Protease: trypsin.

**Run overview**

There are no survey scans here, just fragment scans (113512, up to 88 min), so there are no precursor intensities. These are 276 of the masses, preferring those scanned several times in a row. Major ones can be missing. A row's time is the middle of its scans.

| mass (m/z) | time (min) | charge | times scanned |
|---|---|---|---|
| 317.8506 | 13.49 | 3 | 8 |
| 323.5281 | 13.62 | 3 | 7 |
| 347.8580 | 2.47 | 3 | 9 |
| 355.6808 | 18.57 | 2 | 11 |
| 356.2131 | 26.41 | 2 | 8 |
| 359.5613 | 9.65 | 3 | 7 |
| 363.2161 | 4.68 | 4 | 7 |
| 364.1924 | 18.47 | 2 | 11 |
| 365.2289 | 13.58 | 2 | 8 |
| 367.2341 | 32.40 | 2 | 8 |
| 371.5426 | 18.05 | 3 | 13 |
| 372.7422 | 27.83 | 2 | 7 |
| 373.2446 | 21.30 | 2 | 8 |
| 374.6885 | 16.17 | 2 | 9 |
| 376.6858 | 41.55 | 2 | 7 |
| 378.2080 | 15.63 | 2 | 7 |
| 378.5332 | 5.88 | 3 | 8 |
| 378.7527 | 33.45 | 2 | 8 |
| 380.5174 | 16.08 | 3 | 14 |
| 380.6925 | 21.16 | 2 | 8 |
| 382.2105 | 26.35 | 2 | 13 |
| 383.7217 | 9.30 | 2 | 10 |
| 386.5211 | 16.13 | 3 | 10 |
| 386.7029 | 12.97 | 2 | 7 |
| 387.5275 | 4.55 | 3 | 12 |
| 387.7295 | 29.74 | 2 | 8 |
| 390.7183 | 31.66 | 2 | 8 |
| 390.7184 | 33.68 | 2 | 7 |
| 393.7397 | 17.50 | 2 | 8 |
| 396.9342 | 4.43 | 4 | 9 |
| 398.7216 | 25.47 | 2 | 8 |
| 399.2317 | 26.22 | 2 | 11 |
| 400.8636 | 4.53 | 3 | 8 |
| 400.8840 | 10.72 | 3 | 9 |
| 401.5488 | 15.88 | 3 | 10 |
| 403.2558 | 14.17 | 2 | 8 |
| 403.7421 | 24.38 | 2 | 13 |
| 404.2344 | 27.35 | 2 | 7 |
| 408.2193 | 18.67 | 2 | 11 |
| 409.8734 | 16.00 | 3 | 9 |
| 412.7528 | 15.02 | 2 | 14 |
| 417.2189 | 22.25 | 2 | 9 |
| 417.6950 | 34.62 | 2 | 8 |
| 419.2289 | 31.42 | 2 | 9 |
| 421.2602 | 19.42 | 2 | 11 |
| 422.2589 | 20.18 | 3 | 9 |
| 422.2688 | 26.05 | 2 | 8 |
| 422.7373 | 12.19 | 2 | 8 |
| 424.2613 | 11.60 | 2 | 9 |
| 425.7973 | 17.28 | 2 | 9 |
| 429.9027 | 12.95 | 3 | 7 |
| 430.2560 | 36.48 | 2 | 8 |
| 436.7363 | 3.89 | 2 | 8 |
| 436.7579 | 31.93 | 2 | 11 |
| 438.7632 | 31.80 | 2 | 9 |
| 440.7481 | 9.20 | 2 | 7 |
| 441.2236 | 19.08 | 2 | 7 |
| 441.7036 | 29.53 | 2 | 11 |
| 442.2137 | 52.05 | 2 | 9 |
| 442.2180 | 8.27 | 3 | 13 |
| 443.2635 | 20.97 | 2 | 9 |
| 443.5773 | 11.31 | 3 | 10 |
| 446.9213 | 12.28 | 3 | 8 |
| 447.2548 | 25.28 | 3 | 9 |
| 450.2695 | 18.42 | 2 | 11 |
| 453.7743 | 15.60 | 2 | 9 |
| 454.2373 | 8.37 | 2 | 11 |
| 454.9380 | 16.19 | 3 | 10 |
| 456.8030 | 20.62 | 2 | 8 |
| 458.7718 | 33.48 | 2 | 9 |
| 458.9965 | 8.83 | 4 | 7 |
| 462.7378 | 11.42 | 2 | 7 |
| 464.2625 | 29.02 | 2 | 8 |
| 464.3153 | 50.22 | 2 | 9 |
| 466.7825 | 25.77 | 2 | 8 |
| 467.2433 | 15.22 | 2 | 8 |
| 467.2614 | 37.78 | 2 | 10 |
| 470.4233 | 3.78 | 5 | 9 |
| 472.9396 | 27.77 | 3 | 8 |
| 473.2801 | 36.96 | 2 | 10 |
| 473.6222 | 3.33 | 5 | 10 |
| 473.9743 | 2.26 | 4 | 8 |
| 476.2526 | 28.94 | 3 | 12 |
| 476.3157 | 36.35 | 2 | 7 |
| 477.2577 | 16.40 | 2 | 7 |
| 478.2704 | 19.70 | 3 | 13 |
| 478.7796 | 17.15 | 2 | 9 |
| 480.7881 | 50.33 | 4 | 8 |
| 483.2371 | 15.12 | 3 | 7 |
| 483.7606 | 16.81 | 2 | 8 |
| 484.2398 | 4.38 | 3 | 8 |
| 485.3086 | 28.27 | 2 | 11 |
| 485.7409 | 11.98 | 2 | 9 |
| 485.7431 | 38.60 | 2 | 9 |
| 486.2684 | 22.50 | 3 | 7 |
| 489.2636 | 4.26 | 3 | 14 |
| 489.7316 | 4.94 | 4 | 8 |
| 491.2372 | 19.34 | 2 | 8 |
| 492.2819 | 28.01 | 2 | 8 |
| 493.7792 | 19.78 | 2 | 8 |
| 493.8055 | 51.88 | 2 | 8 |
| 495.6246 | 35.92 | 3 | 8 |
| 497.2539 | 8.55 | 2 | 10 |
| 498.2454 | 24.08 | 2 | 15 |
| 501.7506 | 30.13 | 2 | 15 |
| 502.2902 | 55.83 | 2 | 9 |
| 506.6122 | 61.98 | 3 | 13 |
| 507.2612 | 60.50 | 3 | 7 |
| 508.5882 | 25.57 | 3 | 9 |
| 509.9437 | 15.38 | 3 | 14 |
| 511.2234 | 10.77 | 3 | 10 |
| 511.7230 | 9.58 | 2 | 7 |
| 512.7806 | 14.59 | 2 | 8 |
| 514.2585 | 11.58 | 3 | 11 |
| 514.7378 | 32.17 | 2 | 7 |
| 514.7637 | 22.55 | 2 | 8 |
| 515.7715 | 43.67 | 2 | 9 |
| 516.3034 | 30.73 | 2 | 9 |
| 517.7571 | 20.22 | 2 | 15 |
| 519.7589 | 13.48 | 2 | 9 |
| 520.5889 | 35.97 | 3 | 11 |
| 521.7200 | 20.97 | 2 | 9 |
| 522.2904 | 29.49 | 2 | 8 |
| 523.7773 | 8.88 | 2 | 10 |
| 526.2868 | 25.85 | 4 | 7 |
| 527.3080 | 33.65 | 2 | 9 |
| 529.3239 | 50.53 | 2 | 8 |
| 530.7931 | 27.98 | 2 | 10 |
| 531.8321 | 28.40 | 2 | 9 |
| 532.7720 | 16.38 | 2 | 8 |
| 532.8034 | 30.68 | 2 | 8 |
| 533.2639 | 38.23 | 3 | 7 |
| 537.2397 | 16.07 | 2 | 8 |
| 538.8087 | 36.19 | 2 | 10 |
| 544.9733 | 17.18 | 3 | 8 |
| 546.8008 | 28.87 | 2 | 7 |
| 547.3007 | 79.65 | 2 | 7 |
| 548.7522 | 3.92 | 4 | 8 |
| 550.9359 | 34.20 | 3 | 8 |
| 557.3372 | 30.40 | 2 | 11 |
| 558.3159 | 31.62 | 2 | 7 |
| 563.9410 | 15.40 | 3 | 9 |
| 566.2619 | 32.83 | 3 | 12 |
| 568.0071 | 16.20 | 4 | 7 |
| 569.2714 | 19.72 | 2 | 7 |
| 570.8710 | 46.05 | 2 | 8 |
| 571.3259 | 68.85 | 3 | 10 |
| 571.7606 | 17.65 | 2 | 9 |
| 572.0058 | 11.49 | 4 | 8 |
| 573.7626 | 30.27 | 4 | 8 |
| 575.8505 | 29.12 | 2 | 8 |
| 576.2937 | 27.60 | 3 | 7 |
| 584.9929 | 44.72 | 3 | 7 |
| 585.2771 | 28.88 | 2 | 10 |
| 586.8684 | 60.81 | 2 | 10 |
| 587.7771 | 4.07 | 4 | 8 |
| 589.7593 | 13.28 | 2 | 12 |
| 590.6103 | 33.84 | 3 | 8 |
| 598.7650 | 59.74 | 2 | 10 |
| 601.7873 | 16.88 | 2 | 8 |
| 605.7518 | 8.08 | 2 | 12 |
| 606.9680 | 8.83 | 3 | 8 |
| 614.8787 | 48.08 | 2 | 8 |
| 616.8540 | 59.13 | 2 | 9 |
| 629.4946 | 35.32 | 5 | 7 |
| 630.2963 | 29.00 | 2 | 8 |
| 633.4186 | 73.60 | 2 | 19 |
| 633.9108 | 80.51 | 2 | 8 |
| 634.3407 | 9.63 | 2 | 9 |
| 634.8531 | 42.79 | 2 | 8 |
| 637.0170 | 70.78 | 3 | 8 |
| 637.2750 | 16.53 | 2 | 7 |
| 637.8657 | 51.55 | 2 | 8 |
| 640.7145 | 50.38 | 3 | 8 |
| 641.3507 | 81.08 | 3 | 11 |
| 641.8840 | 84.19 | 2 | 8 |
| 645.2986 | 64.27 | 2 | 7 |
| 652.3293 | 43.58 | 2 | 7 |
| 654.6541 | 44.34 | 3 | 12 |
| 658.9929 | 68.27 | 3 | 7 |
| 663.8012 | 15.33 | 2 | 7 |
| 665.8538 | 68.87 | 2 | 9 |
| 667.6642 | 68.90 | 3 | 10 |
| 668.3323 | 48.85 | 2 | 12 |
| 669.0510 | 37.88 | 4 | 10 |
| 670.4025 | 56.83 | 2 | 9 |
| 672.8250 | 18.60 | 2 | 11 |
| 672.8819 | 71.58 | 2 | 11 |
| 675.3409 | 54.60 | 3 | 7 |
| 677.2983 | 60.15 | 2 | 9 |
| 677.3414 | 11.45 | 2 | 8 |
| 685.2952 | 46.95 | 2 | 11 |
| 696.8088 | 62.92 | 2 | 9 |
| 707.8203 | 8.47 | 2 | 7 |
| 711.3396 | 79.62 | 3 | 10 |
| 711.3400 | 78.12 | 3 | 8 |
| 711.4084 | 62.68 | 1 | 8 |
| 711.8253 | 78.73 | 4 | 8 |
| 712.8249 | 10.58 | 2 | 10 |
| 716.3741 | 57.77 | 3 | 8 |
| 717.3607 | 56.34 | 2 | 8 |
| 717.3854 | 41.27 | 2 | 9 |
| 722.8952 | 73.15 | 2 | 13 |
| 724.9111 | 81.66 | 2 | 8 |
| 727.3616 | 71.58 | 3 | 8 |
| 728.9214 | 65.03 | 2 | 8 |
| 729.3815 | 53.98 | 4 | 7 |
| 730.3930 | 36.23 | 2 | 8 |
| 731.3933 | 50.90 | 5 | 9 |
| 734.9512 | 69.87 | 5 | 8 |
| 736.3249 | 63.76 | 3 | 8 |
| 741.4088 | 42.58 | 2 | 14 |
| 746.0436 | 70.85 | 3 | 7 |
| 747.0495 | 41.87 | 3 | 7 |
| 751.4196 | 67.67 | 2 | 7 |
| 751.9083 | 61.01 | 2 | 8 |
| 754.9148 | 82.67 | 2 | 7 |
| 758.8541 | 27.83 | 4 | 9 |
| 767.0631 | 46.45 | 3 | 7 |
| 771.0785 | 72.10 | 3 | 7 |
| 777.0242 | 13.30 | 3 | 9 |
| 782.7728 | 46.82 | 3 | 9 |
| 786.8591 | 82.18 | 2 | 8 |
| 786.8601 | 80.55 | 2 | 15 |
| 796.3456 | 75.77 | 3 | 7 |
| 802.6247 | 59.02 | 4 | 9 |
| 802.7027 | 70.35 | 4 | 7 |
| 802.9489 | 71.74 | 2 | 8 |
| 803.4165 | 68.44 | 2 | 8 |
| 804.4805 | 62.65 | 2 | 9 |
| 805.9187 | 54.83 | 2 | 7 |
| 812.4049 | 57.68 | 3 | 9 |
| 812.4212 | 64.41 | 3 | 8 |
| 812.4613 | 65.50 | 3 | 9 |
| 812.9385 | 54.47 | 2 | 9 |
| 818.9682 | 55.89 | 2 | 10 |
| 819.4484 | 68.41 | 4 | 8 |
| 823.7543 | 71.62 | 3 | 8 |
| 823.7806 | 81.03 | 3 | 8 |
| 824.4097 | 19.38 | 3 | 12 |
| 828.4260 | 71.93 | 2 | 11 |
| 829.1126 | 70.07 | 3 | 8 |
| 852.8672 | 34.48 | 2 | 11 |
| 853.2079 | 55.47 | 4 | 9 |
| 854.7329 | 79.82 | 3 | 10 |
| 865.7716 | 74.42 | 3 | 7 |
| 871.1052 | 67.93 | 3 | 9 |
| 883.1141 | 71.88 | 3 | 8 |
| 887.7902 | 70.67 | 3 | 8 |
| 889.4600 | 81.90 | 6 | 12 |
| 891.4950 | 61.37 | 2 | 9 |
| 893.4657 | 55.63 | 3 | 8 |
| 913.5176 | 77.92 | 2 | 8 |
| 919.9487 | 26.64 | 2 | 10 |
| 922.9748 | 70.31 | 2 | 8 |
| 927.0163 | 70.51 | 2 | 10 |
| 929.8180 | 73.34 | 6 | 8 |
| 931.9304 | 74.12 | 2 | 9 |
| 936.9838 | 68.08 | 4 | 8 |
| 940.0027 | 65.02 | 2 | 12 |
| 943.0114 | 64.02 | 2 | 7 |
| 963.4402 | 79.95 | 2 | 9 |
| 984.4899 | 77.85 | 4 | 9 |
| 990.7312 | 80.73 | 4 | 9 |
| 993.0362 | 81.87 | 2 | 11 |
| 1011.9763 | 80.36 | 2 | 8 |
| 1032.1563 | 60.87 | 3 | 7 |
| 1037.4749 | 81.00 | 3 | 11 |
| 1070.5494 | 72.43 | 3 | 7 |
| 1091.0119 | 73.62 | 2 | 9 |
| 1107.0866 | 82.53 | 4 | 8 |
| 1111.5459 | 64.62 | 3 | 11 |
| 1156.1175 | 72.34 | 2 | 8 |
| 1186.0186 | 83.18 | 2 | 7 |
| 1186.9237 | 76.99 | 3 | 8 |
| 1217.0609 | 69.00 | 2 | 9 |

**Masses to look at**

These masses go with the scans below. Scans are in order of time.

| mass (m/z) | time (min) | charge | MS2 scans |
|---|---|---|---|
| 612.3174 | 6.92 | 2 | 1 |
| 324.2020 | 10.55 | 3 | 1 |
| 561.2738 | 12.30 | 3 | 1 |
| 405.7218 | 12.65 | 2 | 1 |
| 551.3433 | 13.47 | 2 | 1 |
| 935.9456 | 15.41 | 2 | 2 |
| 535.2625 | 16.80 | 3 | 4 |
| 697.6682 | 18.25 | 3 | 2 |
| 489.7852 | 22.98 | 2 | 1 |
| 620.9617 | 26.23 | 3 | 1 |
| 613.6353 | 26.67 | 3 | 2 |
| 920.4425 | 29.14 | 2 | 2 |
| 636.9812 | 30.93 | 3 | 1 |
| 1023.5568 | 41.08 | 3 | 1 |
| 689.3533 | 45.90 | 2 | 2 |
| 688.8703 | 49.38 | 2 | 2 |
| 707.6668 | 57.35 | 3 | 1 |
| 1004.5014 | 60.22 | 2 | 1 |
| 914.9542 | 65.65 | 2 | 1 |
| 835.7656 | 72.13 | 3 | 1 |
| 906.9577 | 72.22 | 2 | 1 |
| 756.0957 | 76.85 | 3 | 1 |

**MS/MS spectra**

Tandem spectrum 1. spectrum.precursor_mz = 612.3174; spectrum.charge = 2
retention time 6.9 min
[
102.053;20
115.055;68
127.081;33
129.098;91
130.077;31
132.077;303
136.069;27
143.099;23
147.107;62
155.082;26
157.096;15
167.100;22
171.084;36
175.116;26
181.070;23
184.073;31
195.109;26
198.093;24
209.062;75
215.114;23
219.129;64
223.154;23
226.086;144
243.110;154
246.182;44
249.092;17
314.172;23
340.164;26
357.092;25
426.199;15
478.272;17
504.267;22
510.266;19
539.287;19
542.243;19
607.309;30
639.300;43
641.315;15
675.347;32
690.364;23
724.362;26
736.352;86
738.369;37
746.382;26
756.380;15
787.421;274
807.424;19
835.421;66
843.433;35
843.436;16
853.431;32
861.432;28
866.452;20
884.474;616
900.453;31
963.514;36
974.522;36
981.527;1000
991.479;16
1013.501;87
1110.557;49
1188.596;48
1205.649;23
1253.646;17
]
Candidate sequences:
  NQPPPSVEEVK: firm
Fragment ions:
a2: 215.114
b2-17: 226.086
b2: 243.110
y2: 246.182
b3: 340.164
y4: 504.267
int(PSVEE): 542.243
int(PPPSVE): 607.309
int(PPSVEE): 639.300
int(PSVEEV): 641.315
y6: 690.364
y7: 787.421
y8: 884.474
y9-18: 963.514
y9: 981.527

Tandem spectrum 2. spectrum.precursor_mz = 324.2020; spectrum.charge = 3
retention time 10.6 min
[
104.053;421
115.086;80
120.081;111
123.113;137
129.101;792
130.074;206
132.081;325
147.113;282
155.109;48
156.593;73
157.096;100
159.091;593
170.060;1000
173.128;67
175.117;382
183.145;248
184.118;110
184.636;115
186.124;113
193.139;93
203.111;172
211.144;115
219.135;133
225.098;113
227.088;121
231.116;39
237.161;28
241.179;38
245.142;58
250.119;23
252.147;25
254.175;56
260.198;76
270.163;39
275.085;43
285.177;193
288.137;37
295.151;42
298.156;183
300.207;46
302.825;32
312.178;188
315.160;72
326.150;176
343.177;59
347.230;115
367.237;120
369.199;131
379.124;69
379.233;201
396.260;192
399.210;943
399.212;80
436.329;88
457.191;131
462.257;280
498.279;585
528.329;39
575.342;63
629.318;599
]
Candidate sequences:
  GKPILDSIK: good
Fragment ions:
y1-18: 129.101
y1: 147.113
b2: 186.124
y2: 260.198
y3: 347.230
b4-17: 379.233
b4: 396.260
y4: 462.257
y5: 575.342

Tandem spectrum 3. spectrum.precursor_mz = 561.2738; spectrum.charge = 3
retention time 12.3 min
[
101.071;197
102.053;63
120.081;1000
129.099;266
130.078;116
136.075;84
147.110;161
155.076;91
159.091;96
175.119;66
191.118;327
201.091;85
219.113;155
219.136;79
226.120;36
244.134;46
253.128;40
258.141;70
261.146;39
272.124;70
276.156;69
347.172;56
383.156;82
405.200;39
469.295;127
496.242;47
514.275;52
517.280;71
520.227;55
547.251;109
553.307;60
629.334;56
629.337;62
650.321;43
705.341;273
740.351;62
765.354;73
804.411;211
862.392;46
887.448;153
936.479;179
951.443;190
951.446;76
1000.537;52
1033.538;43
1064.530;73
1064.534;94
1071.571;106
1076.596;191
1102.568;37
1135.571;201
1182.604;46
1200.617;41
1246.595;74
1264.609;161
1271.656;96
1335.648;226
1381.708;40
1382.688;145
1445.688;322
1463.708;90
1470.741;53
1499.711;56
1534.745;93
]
Candidate sequences:
  FAQAEALM[Oxidation]VGKDEEK: firm
Fragment ions:
Q immonium: 101.071
F immonium: 120.081
a2: 191.118
b2: 219.113
int(AEA): 272.124
y2: 276.156
b3: 347.172
y3: 405.200
y4: 520.227
b5: 547.251
y6: 705.341
y7: 804.411
y8-64: 887.448
y8: 951.446
y9-64: 1000.537
y9: 1064.530
y10-64: 1071.571
y10: 1135.571
y11-64: 1200.617
y11-18: 1246.595
y11: 1264.609
y12-64: 1271.656
y12: 1335.648
y13-18: 1445.688
y13: 1463.708
y14-64: 1470.741
y14: 1534.745

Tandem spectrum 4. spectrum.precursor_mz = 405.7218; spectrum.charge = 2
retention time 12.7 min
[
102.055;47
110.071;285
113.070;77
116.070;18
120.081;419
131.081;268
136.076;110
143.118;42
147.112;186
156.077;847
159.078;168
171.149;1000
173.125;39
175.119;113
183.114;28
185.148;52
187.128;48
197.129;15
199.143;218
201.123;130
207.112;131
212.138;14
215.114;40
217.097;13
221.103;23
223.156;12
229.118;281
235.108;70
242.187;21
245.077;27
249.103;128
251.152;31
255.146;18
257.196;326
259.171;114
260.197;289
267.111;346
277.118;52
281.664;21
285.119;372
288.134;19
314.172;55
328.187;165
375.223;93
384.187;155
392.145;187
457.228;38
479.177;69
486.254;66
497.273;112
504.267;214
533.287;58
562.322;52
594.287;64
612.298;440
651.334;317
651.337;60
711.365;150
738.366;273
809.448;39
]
Candidate sequences:
  VVDLVEH: firm
Fragment ions:
E immonium: 102.055
H immonium: 110.071
y1: 156.077
a2: 171.149
b2: 199.143
int(DL-28): 201.123
int(DL): 229.118
y2-18: 267.111
y2: 285.119
b3: 314.172
int(VDL): 328.187
y3: 384.187
int(DLVE): 457.228
y4: 497.273
y5-18: 594.287
y5: 612.298
y6: 711.365

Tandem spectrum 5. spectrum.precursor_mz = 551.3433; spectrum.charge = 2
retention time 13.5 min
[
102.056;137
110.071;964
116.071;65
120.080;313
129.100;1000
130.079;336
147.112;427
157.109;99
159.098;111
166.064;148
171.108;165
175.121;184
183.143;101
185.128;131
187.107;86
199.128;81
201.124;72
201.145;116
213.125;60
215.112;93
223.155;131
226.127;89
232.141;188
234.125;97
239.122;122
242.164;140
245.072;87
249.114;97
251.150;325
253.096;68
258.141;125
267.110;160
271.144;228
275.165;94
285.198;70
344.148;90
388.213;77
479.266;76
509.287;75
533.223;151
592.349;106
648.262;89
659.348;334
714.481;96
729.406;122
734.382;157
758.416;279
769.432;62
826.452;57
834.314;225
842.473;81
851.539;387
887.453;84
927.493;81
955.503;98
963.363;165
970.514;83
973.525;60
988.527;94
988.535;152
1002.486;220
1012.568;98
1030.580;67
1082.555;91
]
Candidate sequences:
  LHHIVELLK: good
Fragment ions:
E immonium: 102.056
H immonium: 110.071
y1: 147.112
a2: 223.155
b2: 251.150
b3: 388.213
y6: 714.481
b6: 729.406
b7: 842.473
y7: 851.539

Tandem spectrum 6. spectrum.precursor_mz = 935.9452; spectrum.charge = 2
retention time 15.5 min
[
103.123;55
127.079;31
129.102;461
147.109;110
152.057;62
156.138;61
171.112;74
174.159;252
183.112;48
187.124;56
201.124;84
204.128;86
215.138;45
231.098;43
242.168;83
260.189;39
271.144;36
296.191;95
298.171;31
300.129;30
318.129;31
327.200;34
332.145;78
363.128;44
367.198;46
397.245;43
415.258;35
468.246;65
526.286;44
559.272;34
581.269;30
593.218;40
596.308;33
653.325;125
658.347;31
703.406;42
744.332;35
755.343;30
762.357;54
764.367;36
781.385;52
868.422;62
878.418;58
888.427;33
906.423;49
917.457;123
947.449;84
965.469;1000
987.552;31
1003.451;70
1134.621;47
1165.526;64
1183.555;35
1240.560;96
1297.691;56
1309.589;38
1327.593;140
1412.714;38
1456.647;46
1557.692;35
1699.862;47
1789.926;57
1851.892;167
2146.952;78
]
Candidate sequences:
  VTITESGW[Dioxidation]PSQGQTYGK: good
Fragment ions:
y1-18: 129.102
b2-18: 183.112
b2: 201.124
int(TI): 215.138
int(TE): 231.098
int(TES): 318.129
int(SGW[Dioxidation]): 363.128
y3: 367.198
b4-18: 397.245
b4: 415.258
y4: 468.246
b5-18: 526.286
y5: 596.308
y6: 653.325
y7-17: 764.367
y7: 781.385
y8: 868.422
b8-18: 888.427
b8: 906.423
y9-18: 947.449
y9: 965.469
y10-18: 1165.526
y10: 1183.555
y11: 1240.560
y12-18: 1309.589
y12: 1327.593
y13: 1456.647
y14: 1557.692

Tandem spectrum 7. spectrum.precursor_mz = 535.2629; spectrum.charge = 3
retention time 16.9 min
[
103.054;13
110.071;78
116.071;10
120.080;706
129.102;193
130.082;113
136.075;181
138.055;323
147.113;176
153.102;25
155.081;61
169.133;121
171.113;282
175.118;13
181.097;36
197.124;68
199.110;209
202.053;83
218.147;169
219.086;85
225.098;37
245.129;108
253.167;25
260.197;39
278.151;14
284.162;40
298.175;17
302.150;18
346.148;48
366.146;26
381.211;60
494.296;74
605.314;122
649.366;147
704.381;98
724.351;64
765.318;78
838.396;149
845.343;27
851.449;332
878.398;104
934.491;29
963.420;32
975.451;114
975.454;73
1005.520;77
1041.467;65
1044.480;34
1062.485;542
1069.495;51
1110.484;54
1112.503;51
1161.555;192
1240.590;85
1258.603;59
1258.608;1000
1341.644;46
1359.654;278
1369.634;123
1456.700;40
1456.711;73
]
Candidate sequences:
  FPTPVSHNDDLYAK: firm
Fragment ions:
H immonium: 110.071
F immonium: 120.080
y1-18: 129.102
Y immonium: 136.075
y1: 147.113
int(PT-28): 171.113
int(PT-18): 181.097
int(PT): 199.110
y2: 218.147
int(SH): 225.098
b2: 245.129
int(PVS): 284.162
int(TPV): 298.175
y3: 381.211
y4: 494.296
y6: 724.351
y7: 838.396
y8: 975.454
y9-18: 1044.480
y9: 1062.485
b10: 1110.484
y10: 1161.555
y11-18: 1240.590
y11: 1258.608
y12-18: 1341.644
y12: 1359.654
y13: 1456.711

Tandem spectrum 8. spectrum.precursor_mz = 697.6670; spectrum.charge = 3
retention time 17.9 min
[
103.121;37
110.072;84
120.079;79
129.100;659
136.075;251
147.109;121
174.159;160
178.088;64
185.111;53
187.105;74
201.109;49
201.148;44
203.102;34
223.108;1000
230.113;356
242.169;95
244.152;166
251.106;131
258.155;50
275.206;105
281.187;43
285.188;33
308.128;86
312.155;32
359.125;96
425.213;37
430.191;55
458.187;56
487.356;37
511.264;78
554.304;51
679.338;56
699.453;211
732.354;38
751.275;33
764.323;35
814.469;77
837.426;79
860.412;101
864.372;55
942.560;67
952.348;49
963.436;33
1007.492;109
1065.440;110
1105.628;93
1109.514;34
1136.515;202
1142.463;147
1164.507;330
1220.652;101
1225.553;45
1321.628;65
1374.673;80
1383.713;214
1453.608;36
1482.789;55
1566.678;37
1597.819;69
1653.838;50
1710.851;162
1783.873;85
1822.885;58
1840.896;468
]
Candidate sequences:
  SYGADDVYDYKDPDVIKK: firm
Fragment ions:
Y immonium: 136.075
a2: 223.108
b2: 251.106
y2: 275.206
b3: 308.128
int(PDV): 312.155
y4: 487.356
y6: 699.453
y7: 814.469
y8: 942.560
y9: 1105.628
y10: 1220.652
y11: 1383.713
y12: 1482.789
y13: 1597.819
y15: 1783.873
y16-18: 1822.885
y16: 1840.896

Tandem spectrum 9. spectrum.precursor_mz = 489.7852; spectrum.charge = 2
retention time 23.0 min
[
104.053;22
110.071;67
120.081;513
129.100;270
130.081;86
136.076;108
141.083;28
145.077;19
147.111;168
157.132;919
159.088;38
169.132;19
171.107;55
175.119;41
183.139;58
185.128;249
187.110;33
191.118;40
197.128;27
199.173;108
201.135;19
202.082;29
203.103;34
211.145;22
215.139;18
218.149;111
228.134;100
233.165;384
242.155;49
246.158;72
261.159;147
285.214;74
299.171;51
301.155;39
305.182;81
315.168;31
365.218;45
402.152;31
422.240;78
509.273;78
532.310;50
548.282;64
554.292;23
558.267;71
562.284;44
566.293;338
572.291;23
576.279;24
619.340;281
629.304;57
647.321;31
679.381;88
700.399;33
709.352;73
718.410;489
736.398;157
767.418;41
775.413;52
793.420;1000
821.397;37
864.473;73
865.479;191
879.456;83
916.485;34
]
Candidate sequences:
  LFVSNLSAK: firm
Fragment ions:
F immonium: 120.081
y1: 147.111
y2: 218.149
a2: 233.165
b2: 261.159
y3: 305.182
int(SNL): 315.168
y5: 532.310
y6: 619.340
y7-18: 700.399
y7: 718.410
y8: 865.479

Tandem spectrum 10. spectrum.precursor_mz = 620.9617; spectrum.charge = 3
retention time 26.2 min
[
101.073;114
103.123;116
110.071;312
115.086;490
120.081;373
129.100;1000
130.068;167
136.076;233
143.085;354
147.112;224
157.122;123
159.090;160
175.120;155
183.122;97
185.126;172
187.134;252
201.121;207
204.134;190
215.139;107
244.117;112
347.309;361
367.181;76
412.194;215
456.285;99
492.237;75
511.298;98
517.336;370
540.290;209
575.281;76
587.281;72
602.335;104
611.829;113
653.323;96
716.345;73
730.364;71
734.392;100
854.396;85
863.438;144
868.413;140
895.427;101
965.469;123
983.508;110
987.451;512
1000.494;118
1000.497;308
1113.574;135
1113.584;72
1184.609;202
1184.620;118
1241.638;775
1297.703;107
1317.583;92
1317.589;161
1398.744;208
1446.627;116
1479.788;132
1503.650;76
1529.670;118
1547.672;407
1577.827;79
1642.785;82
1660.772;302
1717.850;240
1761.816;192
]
Compared with scan 6, the neutral mass is about 10.01 Da lighter. Recurring here: scan 6's b2, y8 and y9. Shifted by that mass: that scan's y13 to 1446.627, y14 to 1547.672.
Candidate sequences:
  VTITESGWPSQGQTYGK with a sodium ion in place of a proton (+21.982 Da) (unlocalised): good
Fragment ions:
Y immonium: 136.076
y1: 147.112
W immonium: 159.090
b2: 201.121
y2: 204.134
b6: 653.323
y8: 868.413
y9: 965.469
y13: 1446.627
y14-18: 1529.670
y14: 1547.672
y15: 1660.772
y16: 1761.816

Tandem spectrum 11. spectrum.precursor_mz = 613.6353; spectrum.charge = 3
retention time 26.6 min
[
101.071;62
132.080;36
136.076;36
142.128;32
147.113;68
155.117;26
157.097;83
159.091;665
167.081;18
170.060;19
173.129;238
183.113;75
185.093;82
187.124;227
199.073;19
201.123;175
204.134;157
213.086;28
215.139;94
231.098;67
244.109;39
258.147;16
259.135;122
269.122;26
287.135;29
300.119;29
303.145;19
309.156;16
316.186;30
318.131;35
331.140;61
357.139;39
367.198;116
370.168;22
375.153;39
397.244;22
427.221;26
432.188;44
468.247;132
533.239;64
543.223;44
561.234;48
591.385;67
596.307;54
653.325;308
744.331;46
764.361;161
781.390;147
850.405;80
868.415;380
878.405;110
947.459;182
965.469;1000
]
Relative to scan 10, this peptide measures about 21.98 Da lighter. Recurring here: scan 10's b2, y1, y2, y8 and y9.
Candidate sequences:
  VTITESGWPSQGQTYGK: firm
Fragment ions:
Q immonium: 101.071
Y immonium: 136.076
y1: 147.113
int(PS-28): 157.097
W immonium: 159.091
int(PS-18): 167.081
a2: 173.129
b2-18: 183.113
int(PS): 185.093
b2: 201.123
y2: 204.134
int(TE-18): 213.086
int(TI): 215.139
int(TE): 231.098
int(GW): 244.109
int(GQT-18): 269.122
int(GQT): 287.135
int(TES-18): 300.119
int(TIT): 316.186
int(TES): 318.131
int(SGW): 331.140
y3: 367.198
int(TESG): 375.153
b4-18: 397.244
y4: 468.247
y5: 596.307
y6: 653.325
y7-17: 764.361
y7: 781.390
y8-18: 850.405
y8: 868.415
y9-18: 947.459
y9: 965.469

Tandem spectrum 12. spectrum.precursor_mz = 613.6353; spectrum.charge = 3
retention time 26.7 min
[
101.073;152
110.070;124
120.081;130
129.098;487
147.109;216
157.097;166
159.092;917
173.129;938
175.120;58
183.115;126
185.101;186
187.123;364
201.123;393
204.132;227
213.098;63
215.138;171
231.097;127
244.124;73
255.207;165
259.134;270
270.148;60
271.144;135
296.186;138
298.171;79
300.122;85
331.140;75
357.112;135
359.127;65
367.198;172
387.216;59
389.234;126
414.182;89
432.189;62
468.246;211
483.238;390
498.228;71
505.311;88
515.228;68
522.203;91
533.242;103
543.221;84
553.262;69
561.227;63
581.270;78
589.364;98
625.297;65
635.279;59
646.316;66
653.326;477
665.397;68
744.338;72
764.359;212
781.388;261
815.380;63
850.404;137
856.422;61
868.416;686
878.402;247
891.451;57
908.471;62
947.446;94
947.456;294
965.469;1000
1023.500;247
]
The same precursor as scan 11 and at about the same time. Shared peaks include scan 11's b2, y2, y3, y4, y6, y7, y8 and y9.
Candidate sequences:
  VTITESGWPSQGQTYGK: firm
Fragment ions:
W immonium: 159.092
a2: 173.129
b2-18: 183.115
b2: 201.123
y2: 204.132
int(TI): 215.138
int(TE): 231.097
int(SGW): 331.140
y3: 367.198
y4: 468.246
y9^2+: 483.238
int(PSQGQ): 498.228
y6: 653.326
y7-17: 764.359
y7: 781.388
y8-18: 850.404
b8-18: 856.422
y8: 868.416
y9-18: 947.456
y9: 965.469

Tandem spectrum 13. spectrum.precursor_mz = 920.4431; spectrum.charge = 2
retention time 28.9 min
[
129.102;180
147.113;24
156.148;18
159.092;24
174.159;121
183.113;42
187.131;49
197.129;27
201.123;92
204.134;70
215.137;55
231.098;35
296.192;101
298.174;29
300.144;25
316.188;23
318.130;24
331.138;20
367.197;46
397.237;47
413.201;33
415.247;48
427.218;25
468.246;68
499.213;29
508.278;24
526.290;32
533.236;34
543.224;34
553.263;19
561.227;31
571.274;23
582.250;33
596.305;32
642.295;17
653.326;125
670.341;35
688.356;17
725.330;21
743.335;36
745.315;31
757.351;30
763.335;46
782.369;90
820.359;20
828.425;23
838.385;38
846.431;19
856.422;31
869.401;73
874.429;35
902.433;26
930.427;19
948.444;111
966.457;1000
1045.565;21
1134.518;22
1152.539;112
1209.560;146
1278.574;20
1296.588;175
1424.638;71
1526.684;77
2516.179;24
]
Against scan 11, the neutral mass is about 0.99 Da heavier. Shared peaks include scan 11's b2, y1, y2, y3, y4, y5 and y6. Shifted by that mass: scan 11's y7 to 782.369, y8 to 869.401, y9 to 966.457.
Candidate sequences:
  VTITESGWPSQ[Deamidated]GQTYGK: firm
Fragment ions:
y1-18: 129.102
y1: 147.113
W immonium: 159.092
b2-18: 183.113
int(TI-18): 197.129
b2: 201.123
y2: 204.134
int(TI): 215.137
int(TE): 231.098
b3-18: 296.192
int(TIT-18): 298.174
int(TIT): 316.188
int(TES): 318.130
int(SGW): 331.138
y3: 367.197
y4: 468.246
int(PSQ[Deamidated]GQ): 499.213
b5-18: 526.290
y5: 596.305
y6: 653.326
b7-18: 670.341
b7: 688.356
y7: 782.369
b8-18: 856.422
y8: 869.401
b8: 874.429
y9-18: 948.444
y9: 966.457
y10-18: 1134.518
y10: 1152.539
y11: 1209.560
y12-18: 1278.574
y12: 1296.588
y14: 1526.684

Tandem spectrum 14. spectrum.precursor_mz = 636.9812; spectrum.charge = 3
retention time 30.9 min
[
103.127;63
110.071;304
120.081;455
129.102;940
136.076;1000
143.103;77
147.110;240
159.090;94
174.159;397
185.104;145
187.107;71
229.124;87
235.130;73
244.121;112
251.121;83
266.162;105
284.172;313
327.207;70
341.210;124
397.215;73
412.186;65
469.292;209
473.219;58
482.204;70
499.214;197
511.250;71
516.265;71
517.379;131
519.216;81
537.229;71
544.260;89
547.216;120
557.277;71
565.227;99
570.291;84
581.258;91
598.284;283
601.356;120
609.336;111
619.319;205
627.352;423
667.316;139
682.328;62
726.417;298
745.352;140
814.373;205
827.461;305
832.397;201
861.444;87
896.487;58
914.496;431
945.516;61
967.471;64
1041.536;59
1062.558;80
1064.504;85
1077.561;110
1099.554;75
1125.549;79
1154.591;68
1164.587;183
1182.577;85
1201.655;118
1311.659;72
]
Candidate sequences:
  SPENAVFSYSTVETIHK: firm
Fragment ions:
H immonium: 110.071
F immonium: 120.081
y1-18: 129.102
Y immonium: 136.076
y1: 147.110
y2-18: 266.162
y2: 284.172
int(PENA): 412.186
b5: 499.214
int(PENAV): 511.250
a6: 570.291
b6-17: 581.258
b6: 598.284
y5-18: 609.336
y5: 627.352
y6: 726.417
b7: 745.352
b8-18: 814.373
y7: 827.461
y8-18: 896.487
y8: 914.496
y9: 1077.561
y10: 1164.587
y11: 1311.659

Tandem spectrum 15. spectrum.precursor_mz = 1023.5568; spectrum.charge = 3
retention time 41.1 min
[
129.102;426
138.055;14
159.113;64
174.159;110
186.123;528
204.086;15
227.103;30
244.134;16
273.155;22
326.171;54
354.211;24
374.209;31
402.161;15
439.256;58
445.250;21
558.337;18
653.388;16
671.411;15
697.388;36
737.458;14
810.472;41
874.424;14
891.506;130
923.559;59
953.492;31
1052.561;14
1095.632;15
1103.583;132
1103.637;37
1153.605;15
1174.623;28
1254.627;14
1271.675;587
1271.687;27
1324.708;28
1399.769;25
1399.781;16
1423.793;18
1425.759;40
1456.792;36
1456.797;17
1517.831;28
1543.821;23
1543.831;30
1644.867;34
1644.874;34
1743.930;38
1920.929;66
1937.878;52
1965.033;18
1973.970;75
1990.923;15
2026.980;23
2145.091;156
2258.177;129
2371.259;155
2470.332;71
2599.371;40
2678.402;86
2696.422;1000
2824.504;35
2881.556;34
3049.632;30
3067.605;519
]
Candidate sequences:
  SVGKPEVLITANDVTSGKPAPDGYLLAAQR via the M+1 peak: firm
Fragment ions:
a2: 159.113
int(GK): 186.123
int(PE): 227.103
int(SGK): 273.155
int(PEV): 326.171
b4-18: 354.211
int(TAND): 402.161
int(PEVL): 439.256
y4: 445.250
y5: 558.337
int(PEVLIT): 653.388
b7: 697.388
b8: 810.472
y8: 891.506
b9: 923.559
b11: 1095.632
y10: 1103.583
y11: 1174.623
y12: 1271.675
b13: 1324.708
y13: 1399.769
y14: 1456.792
y15: 1543.821
y16: 1644.867
y17: 1743.930
y21: 2145.091
y22: 2258.177
y23: 2371.259
y24: 2470.332
y25: 2599.371
y26-18: 2678.402
y26: 2696.422
y27: 2824.504
y28: 2881.556

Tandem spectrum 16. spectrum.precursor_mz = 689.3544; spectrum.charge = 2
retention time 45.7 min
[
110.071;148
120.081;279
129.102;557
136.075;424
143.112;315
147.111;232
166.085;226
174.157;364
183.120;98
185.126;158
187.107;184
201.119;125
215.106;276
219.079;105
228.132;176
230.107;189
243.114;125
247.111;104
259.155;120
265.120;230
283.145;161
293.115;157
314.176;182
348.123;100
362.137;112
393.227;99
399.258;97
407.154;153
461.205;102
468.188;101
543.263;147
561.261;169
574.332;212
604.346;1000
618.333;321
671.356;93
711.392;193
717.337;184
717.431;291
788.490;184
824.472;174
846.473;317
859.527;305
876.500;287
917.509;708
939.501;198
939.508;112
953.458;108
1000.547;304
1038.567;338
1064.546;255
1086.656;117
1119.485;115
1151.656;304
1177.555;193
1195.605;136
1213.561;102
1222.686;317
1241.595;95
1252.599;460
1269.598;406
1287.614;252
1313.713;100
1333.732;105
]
Candidate sequences:
  VDVM[Oxidation]AEIPNFVK: firm
Fragment ions:
F immonium: 120.081
y1-18: 129.102
y1: 147.111
a2: 187.107
b2: 215.106
b3: 314.176
int(M[Oxidation]AE): 348.123
int(DVM[Oxidation]): 362.137
b4: 461.205
y5: 604.346
y6: 717.431
y7: 846.473
y8: 917.509
y9-64: 1000.547
y9: 1064.546

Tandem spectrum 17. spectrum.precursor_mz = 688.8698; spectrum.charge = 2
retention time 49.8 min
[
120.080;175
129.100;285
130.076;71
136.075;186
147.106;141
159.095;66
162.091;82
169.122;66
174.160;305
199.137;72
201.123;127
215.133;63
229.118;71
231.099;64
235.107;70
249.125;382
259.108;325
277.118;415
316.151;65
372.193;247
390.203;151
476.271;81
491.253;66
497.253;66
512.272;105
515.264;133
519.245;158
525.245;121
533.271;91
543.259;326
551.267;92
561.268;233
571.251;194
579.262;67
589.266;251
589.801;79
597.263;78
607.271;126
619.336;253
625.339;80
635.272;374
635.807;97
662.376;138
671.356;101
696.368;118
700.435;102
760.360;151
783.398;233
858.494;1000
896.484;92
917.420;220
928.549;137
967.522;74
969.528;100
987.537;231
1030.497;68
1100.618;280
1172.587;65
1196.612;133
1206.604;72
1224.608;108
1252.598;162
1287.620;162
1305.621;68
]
Candidate sequences:
  [Delta:H(2)C(2)]-YSLEPVSVELSK: fair
Fragment ions:
Y immonium: 136.075
a1: 162.091
a2: 249.125
b2-18: 259.108
b2: 277.118
int(SVE): 316.151
b3-18: 372.193
b3: 390.203
y4: 476.271
a4: 491.253
int(PVSVE): 512.272
b4: 519.245
y6: 662.376
y8: 858.494
y9-18: 969.528
y9: 987.537
y10: 1100.618

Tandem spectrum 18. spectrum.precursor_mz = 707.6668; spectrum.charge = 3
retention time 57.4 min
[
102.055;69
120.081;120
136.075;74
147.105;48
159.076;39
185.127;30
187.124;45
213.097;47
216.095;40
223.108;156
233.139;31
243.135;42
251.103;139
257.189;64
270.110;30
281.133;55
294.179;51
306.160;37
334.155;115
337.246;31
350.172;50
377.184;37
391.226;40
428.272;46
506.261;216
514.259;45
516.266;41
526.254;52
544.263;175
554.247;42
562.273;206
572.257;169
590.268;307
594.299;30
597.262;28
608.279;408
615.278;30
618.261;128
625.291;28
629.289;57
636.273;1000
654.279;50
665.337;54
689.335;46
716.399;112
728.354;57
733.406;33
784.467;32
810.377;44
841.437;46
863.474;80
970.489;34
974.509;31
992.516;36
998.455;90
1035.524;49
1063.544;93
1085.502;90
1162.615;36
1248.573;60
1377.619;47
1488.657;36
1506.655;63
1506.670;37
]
Candidate sequences:
  GTETLIEEYDELVDHTEK: good
Fragment ions:
E immonium: 102.055
Y immonium: 136.075
b2: 159.076
b3-18: 270.110
y4: 514.259
y5: 629.289
y6: 728.354
y13^2+: 810.377
y7: 841.437
y8: 970.489
y9: 1085.502
y10: 1248.573
y11: 1377.619
y12-18: 1488.657
y12: 1506.655

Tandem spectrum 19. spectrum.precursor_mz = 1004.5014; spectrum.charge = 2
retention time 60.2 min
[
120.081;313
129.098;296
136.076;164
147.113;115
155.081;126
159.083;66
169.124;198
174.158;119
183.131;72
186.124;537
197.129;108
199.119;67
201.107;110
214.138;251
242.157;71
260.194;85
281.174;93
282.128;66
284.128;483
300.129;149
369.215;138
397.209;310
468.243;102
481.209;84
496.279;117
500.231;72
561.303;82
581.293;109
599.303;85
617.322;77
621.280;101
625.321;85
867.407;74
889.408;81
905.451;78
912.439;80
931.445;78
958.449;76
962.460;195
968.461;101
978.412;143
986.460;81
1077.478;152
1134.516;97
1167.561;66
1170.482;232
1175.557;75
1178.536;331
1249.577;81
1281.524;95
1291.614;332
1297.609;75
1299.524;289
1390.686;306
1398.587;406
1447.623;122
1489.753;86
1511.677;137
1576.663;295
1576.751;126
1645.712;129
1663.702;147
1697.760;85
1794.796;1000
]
Candidate sequences:
  ESTLSVVLTDGSQEWDLK via the M+1 peak: firm
Fragment ions:
y1: 147.113
y2: 260.194
b5-18: 500.231
y4: 561.303
b6-18: 599.303
b6: 617.322
y8: 962.460
y9: 1077.478
y10: 1178.536
y11: 1291.614
y12: 1390.686
y13: 1489.753

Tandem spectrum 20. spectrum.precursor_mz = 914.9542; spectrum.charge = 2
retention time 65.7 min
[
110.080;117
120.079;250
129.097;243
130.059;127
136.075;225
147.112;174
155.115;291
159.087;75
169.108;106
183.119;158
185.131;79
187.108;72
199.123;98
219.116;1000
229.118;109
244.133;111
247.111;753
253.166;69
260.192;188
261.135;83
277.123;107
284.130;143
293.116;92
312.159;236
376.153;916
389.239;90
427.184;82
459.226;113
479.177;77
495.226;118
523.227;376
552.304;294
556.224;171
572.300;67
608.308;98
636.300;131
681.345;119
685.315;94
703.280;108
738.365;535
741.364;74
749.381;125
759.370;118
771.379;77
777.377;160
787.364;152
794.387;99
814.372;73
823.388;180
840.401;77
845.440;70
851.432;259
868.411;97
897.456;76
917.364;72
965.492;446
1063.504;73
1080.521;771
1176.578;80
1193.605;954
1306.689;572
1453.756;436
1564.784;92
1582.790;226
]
Candidate sequences:
  M[Oxidation]VEFLLDNLGEYEIK: firm
Fragment ions:
F immonium: 120.079
Y immonium: 136.075
y1: 147.112
a2: 219.116
int(VE): 229.118
b2: 247.111
y2: 260.192
b3: 376.153
y3: 389.239
b4-64: 459.226
int(GEYE): 479.177
a4: 495.226
b4: 523.227
y4: 552.304
a5: 608.308
b5: 636.300
y5: 681.345
y6: 738.365
b6: 749.381
y8: 965.492
y9-17: 1063.504
y9: 1080.521
y10-17: 1176.578
y10: 1193.605
y11: 1306.689
y12: 1453.756
y13-18: 1564.784
y13: 1582.790

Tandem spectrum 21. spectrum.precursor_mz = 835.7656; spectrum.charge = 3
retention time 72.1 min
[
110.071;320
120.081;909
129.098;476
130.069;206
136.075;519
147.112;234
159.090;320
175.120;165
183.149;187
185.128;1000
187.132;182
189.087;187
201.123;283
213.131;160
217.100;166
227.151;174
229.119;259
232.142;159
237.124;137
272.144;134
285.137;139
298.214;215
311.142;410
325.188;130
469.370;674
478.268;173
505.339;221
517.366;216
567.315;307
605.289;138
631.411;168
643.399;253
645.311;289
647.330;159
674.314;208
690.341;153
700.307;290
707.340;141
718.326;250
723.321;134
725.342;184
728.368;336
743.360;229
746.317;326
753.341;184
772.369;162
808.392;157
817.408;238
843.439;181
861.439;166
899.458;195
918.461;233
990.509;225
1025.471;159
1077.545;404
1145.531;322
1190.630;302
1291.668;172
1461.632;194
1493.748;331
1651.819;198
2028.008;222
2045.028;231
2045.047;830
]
Candidate sequences:
  TSIASPLNNIDSTLSFDHLFVGR via the M+1 peak: fair
  TSIASPLNN[Deamidated]IDSTLSFDHLFVGR: speculative
Either deamidation, or the instrument picked a heavier isotope.
Fragment ions (top candidate):
H immonium: 110.071
F immonium: 120.081
y1: 175.120
b2: 189.087
y2: 232.142
int(PLN): 325.188
y4: 478.268
y7: 843.439
y8: 990.509
y9: 1077.545
y10: 1190.630
y11: 1291.668
y13: 1493.748
y18-17: 2028.008
y18: 2045.047

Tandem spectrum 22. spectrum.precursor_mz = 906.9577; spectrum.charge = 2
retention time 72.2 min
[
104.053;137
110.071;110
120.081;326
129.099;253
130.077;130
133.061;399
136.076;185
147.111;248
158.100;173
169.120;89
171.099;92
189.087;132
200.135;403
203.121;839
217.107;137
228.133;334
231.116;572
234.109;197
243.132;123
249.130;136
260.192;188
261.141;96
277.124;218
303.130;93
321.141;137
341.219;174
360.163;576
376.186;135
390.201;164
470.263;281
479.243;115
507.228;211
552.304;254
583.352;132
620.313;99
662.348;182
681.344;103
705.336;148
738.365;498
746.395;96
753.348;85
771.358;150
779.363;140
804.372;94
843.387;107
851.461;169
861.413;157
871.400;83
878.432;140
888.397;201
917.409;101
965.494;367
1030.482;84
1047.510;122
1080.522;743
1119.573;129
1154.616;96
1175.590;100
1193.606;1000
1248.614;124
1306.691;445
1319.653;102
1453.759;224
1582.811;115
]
Against scan 20, the neutral mass is about 15.99 Da lighter. Shared peaks include scan 20's y5, y6, y8, y9, y10, y11, y12 and y13. Moved by the same mass: scan 20's b2 to 231.116, b3 to 360.163, b4 to 507.228, b5 to 620.313.
Candidate sequences:
  MVEFLLDNLGEYEIK: firm
Fragment ions:
M immonium: 104.053
F immonium: 120.081
Y immonium: 136.076
y1: 147.111
a2: 203.121
int(NL): 228.133
b2: 231.116
int(EI): 243.132
b3: 360.163
int(VEF): 376.186
int(EFL): 390.201
b4: 507.228
y4: 552.304
b5: 620.313
y5: 681.344
y6: 738.365
y8: 965.494
y9: 1080.522
y10-18: 1175.590
y10: 1193.606
y11: 1306.691
y12: 1453.759
y13: 1582.811

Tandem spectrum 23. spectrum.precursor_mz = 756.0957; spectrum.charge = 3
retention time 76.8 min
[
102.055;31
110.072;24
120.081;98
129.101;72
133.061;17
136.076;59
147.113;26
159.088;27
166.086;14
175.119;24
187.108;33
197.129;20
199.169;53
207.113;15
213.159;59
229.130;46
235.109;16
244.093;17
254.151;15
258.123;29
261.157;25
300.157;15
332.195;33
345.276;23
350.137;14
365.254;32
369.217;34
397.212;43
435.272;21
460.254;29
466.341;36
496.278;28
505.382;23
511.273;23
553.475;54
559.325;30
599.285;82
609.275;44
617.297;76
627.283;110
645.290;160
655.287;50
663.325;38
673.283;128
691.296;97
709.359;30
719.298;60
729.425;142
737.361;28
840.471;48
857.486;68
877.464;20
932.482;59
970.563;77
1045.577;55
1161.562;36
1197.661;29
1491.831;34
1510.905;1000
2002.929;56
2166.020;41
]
Candidate sequences:
  VLITGAGAGSIGAEVLQGLVQGGAK: good
Fragment ions:
E immonium: 102.055
y1-18: 129.101
y1: 147.113
b2: 213.159
y4: 332.195
y5: 460.254
y6: 559.325
y8: 729.425
y9-17: 840.471
y9: 857.486
y10: 970.563
b14: 1197.661

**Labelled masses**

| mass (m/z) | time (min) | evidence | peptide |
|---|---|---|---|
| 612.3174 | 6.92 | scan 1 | NQPPPSVEEVK |
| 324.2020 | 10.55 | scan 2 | GKPILDSIK |
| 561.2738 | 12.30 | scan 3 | FAQAEALM[Oxidation]VGKDEEK |
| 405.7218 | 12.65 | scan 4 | VVDLVEH |
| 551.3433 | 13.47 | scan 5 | LHHIVELLK |
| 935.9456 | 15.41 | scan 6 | VTITESGW[Dioxidation]PSQGQTYGK |
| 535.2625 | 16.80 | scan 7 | FPTPVSHNDDLYAK |
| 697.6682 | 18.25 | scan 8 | SYGADDVYDYKDPDVIKK |
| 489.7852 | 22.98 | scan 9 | LFVSNLSAK |
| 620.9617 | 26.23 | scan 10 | VTITESGWPSQGQTYGK with a sodium ion in place of a proton (+21.982 Da) (unlocalised) |
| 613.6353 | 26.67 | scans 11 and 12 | VTITESGWPSQGQTYGK |
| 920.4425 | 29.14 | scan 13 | VTITESGWPSQ[Deamidated]GQTYGK |
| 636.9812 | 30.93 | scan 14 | SPENAVFSYSTVETIHK |
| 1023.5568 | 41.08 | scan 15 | SVGKPEVLITANDVTSGKPAPDGYLLAAQR via the M+1 peak |
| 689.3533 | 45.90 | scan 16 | VDVM[Oxidation]AEIPNFVK |
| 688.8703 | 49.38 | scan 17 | [Delta:H(2)C(2)]-YSLEPVSVELSK (uncertain) |
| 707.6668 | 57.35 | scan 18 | GTETLIEEYDELVDHTEK |
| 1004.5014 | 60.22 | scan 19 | ESTLSVVLTDGSQEWDLK via the M+1 peak |
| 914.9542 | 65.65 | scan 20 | M[Oxidation]VEFLLDNLGEYEIK |
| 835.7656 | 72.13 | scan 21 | TSIASPLNNIDSTLSFDHLFVGR via the M+1 peak (uncertain) |
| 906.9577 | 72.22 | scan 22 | MVEFLLDNLGEYEIK |
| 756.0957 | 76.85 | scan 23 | VLITGAGAGSIGAEVLQGLVQGGAK |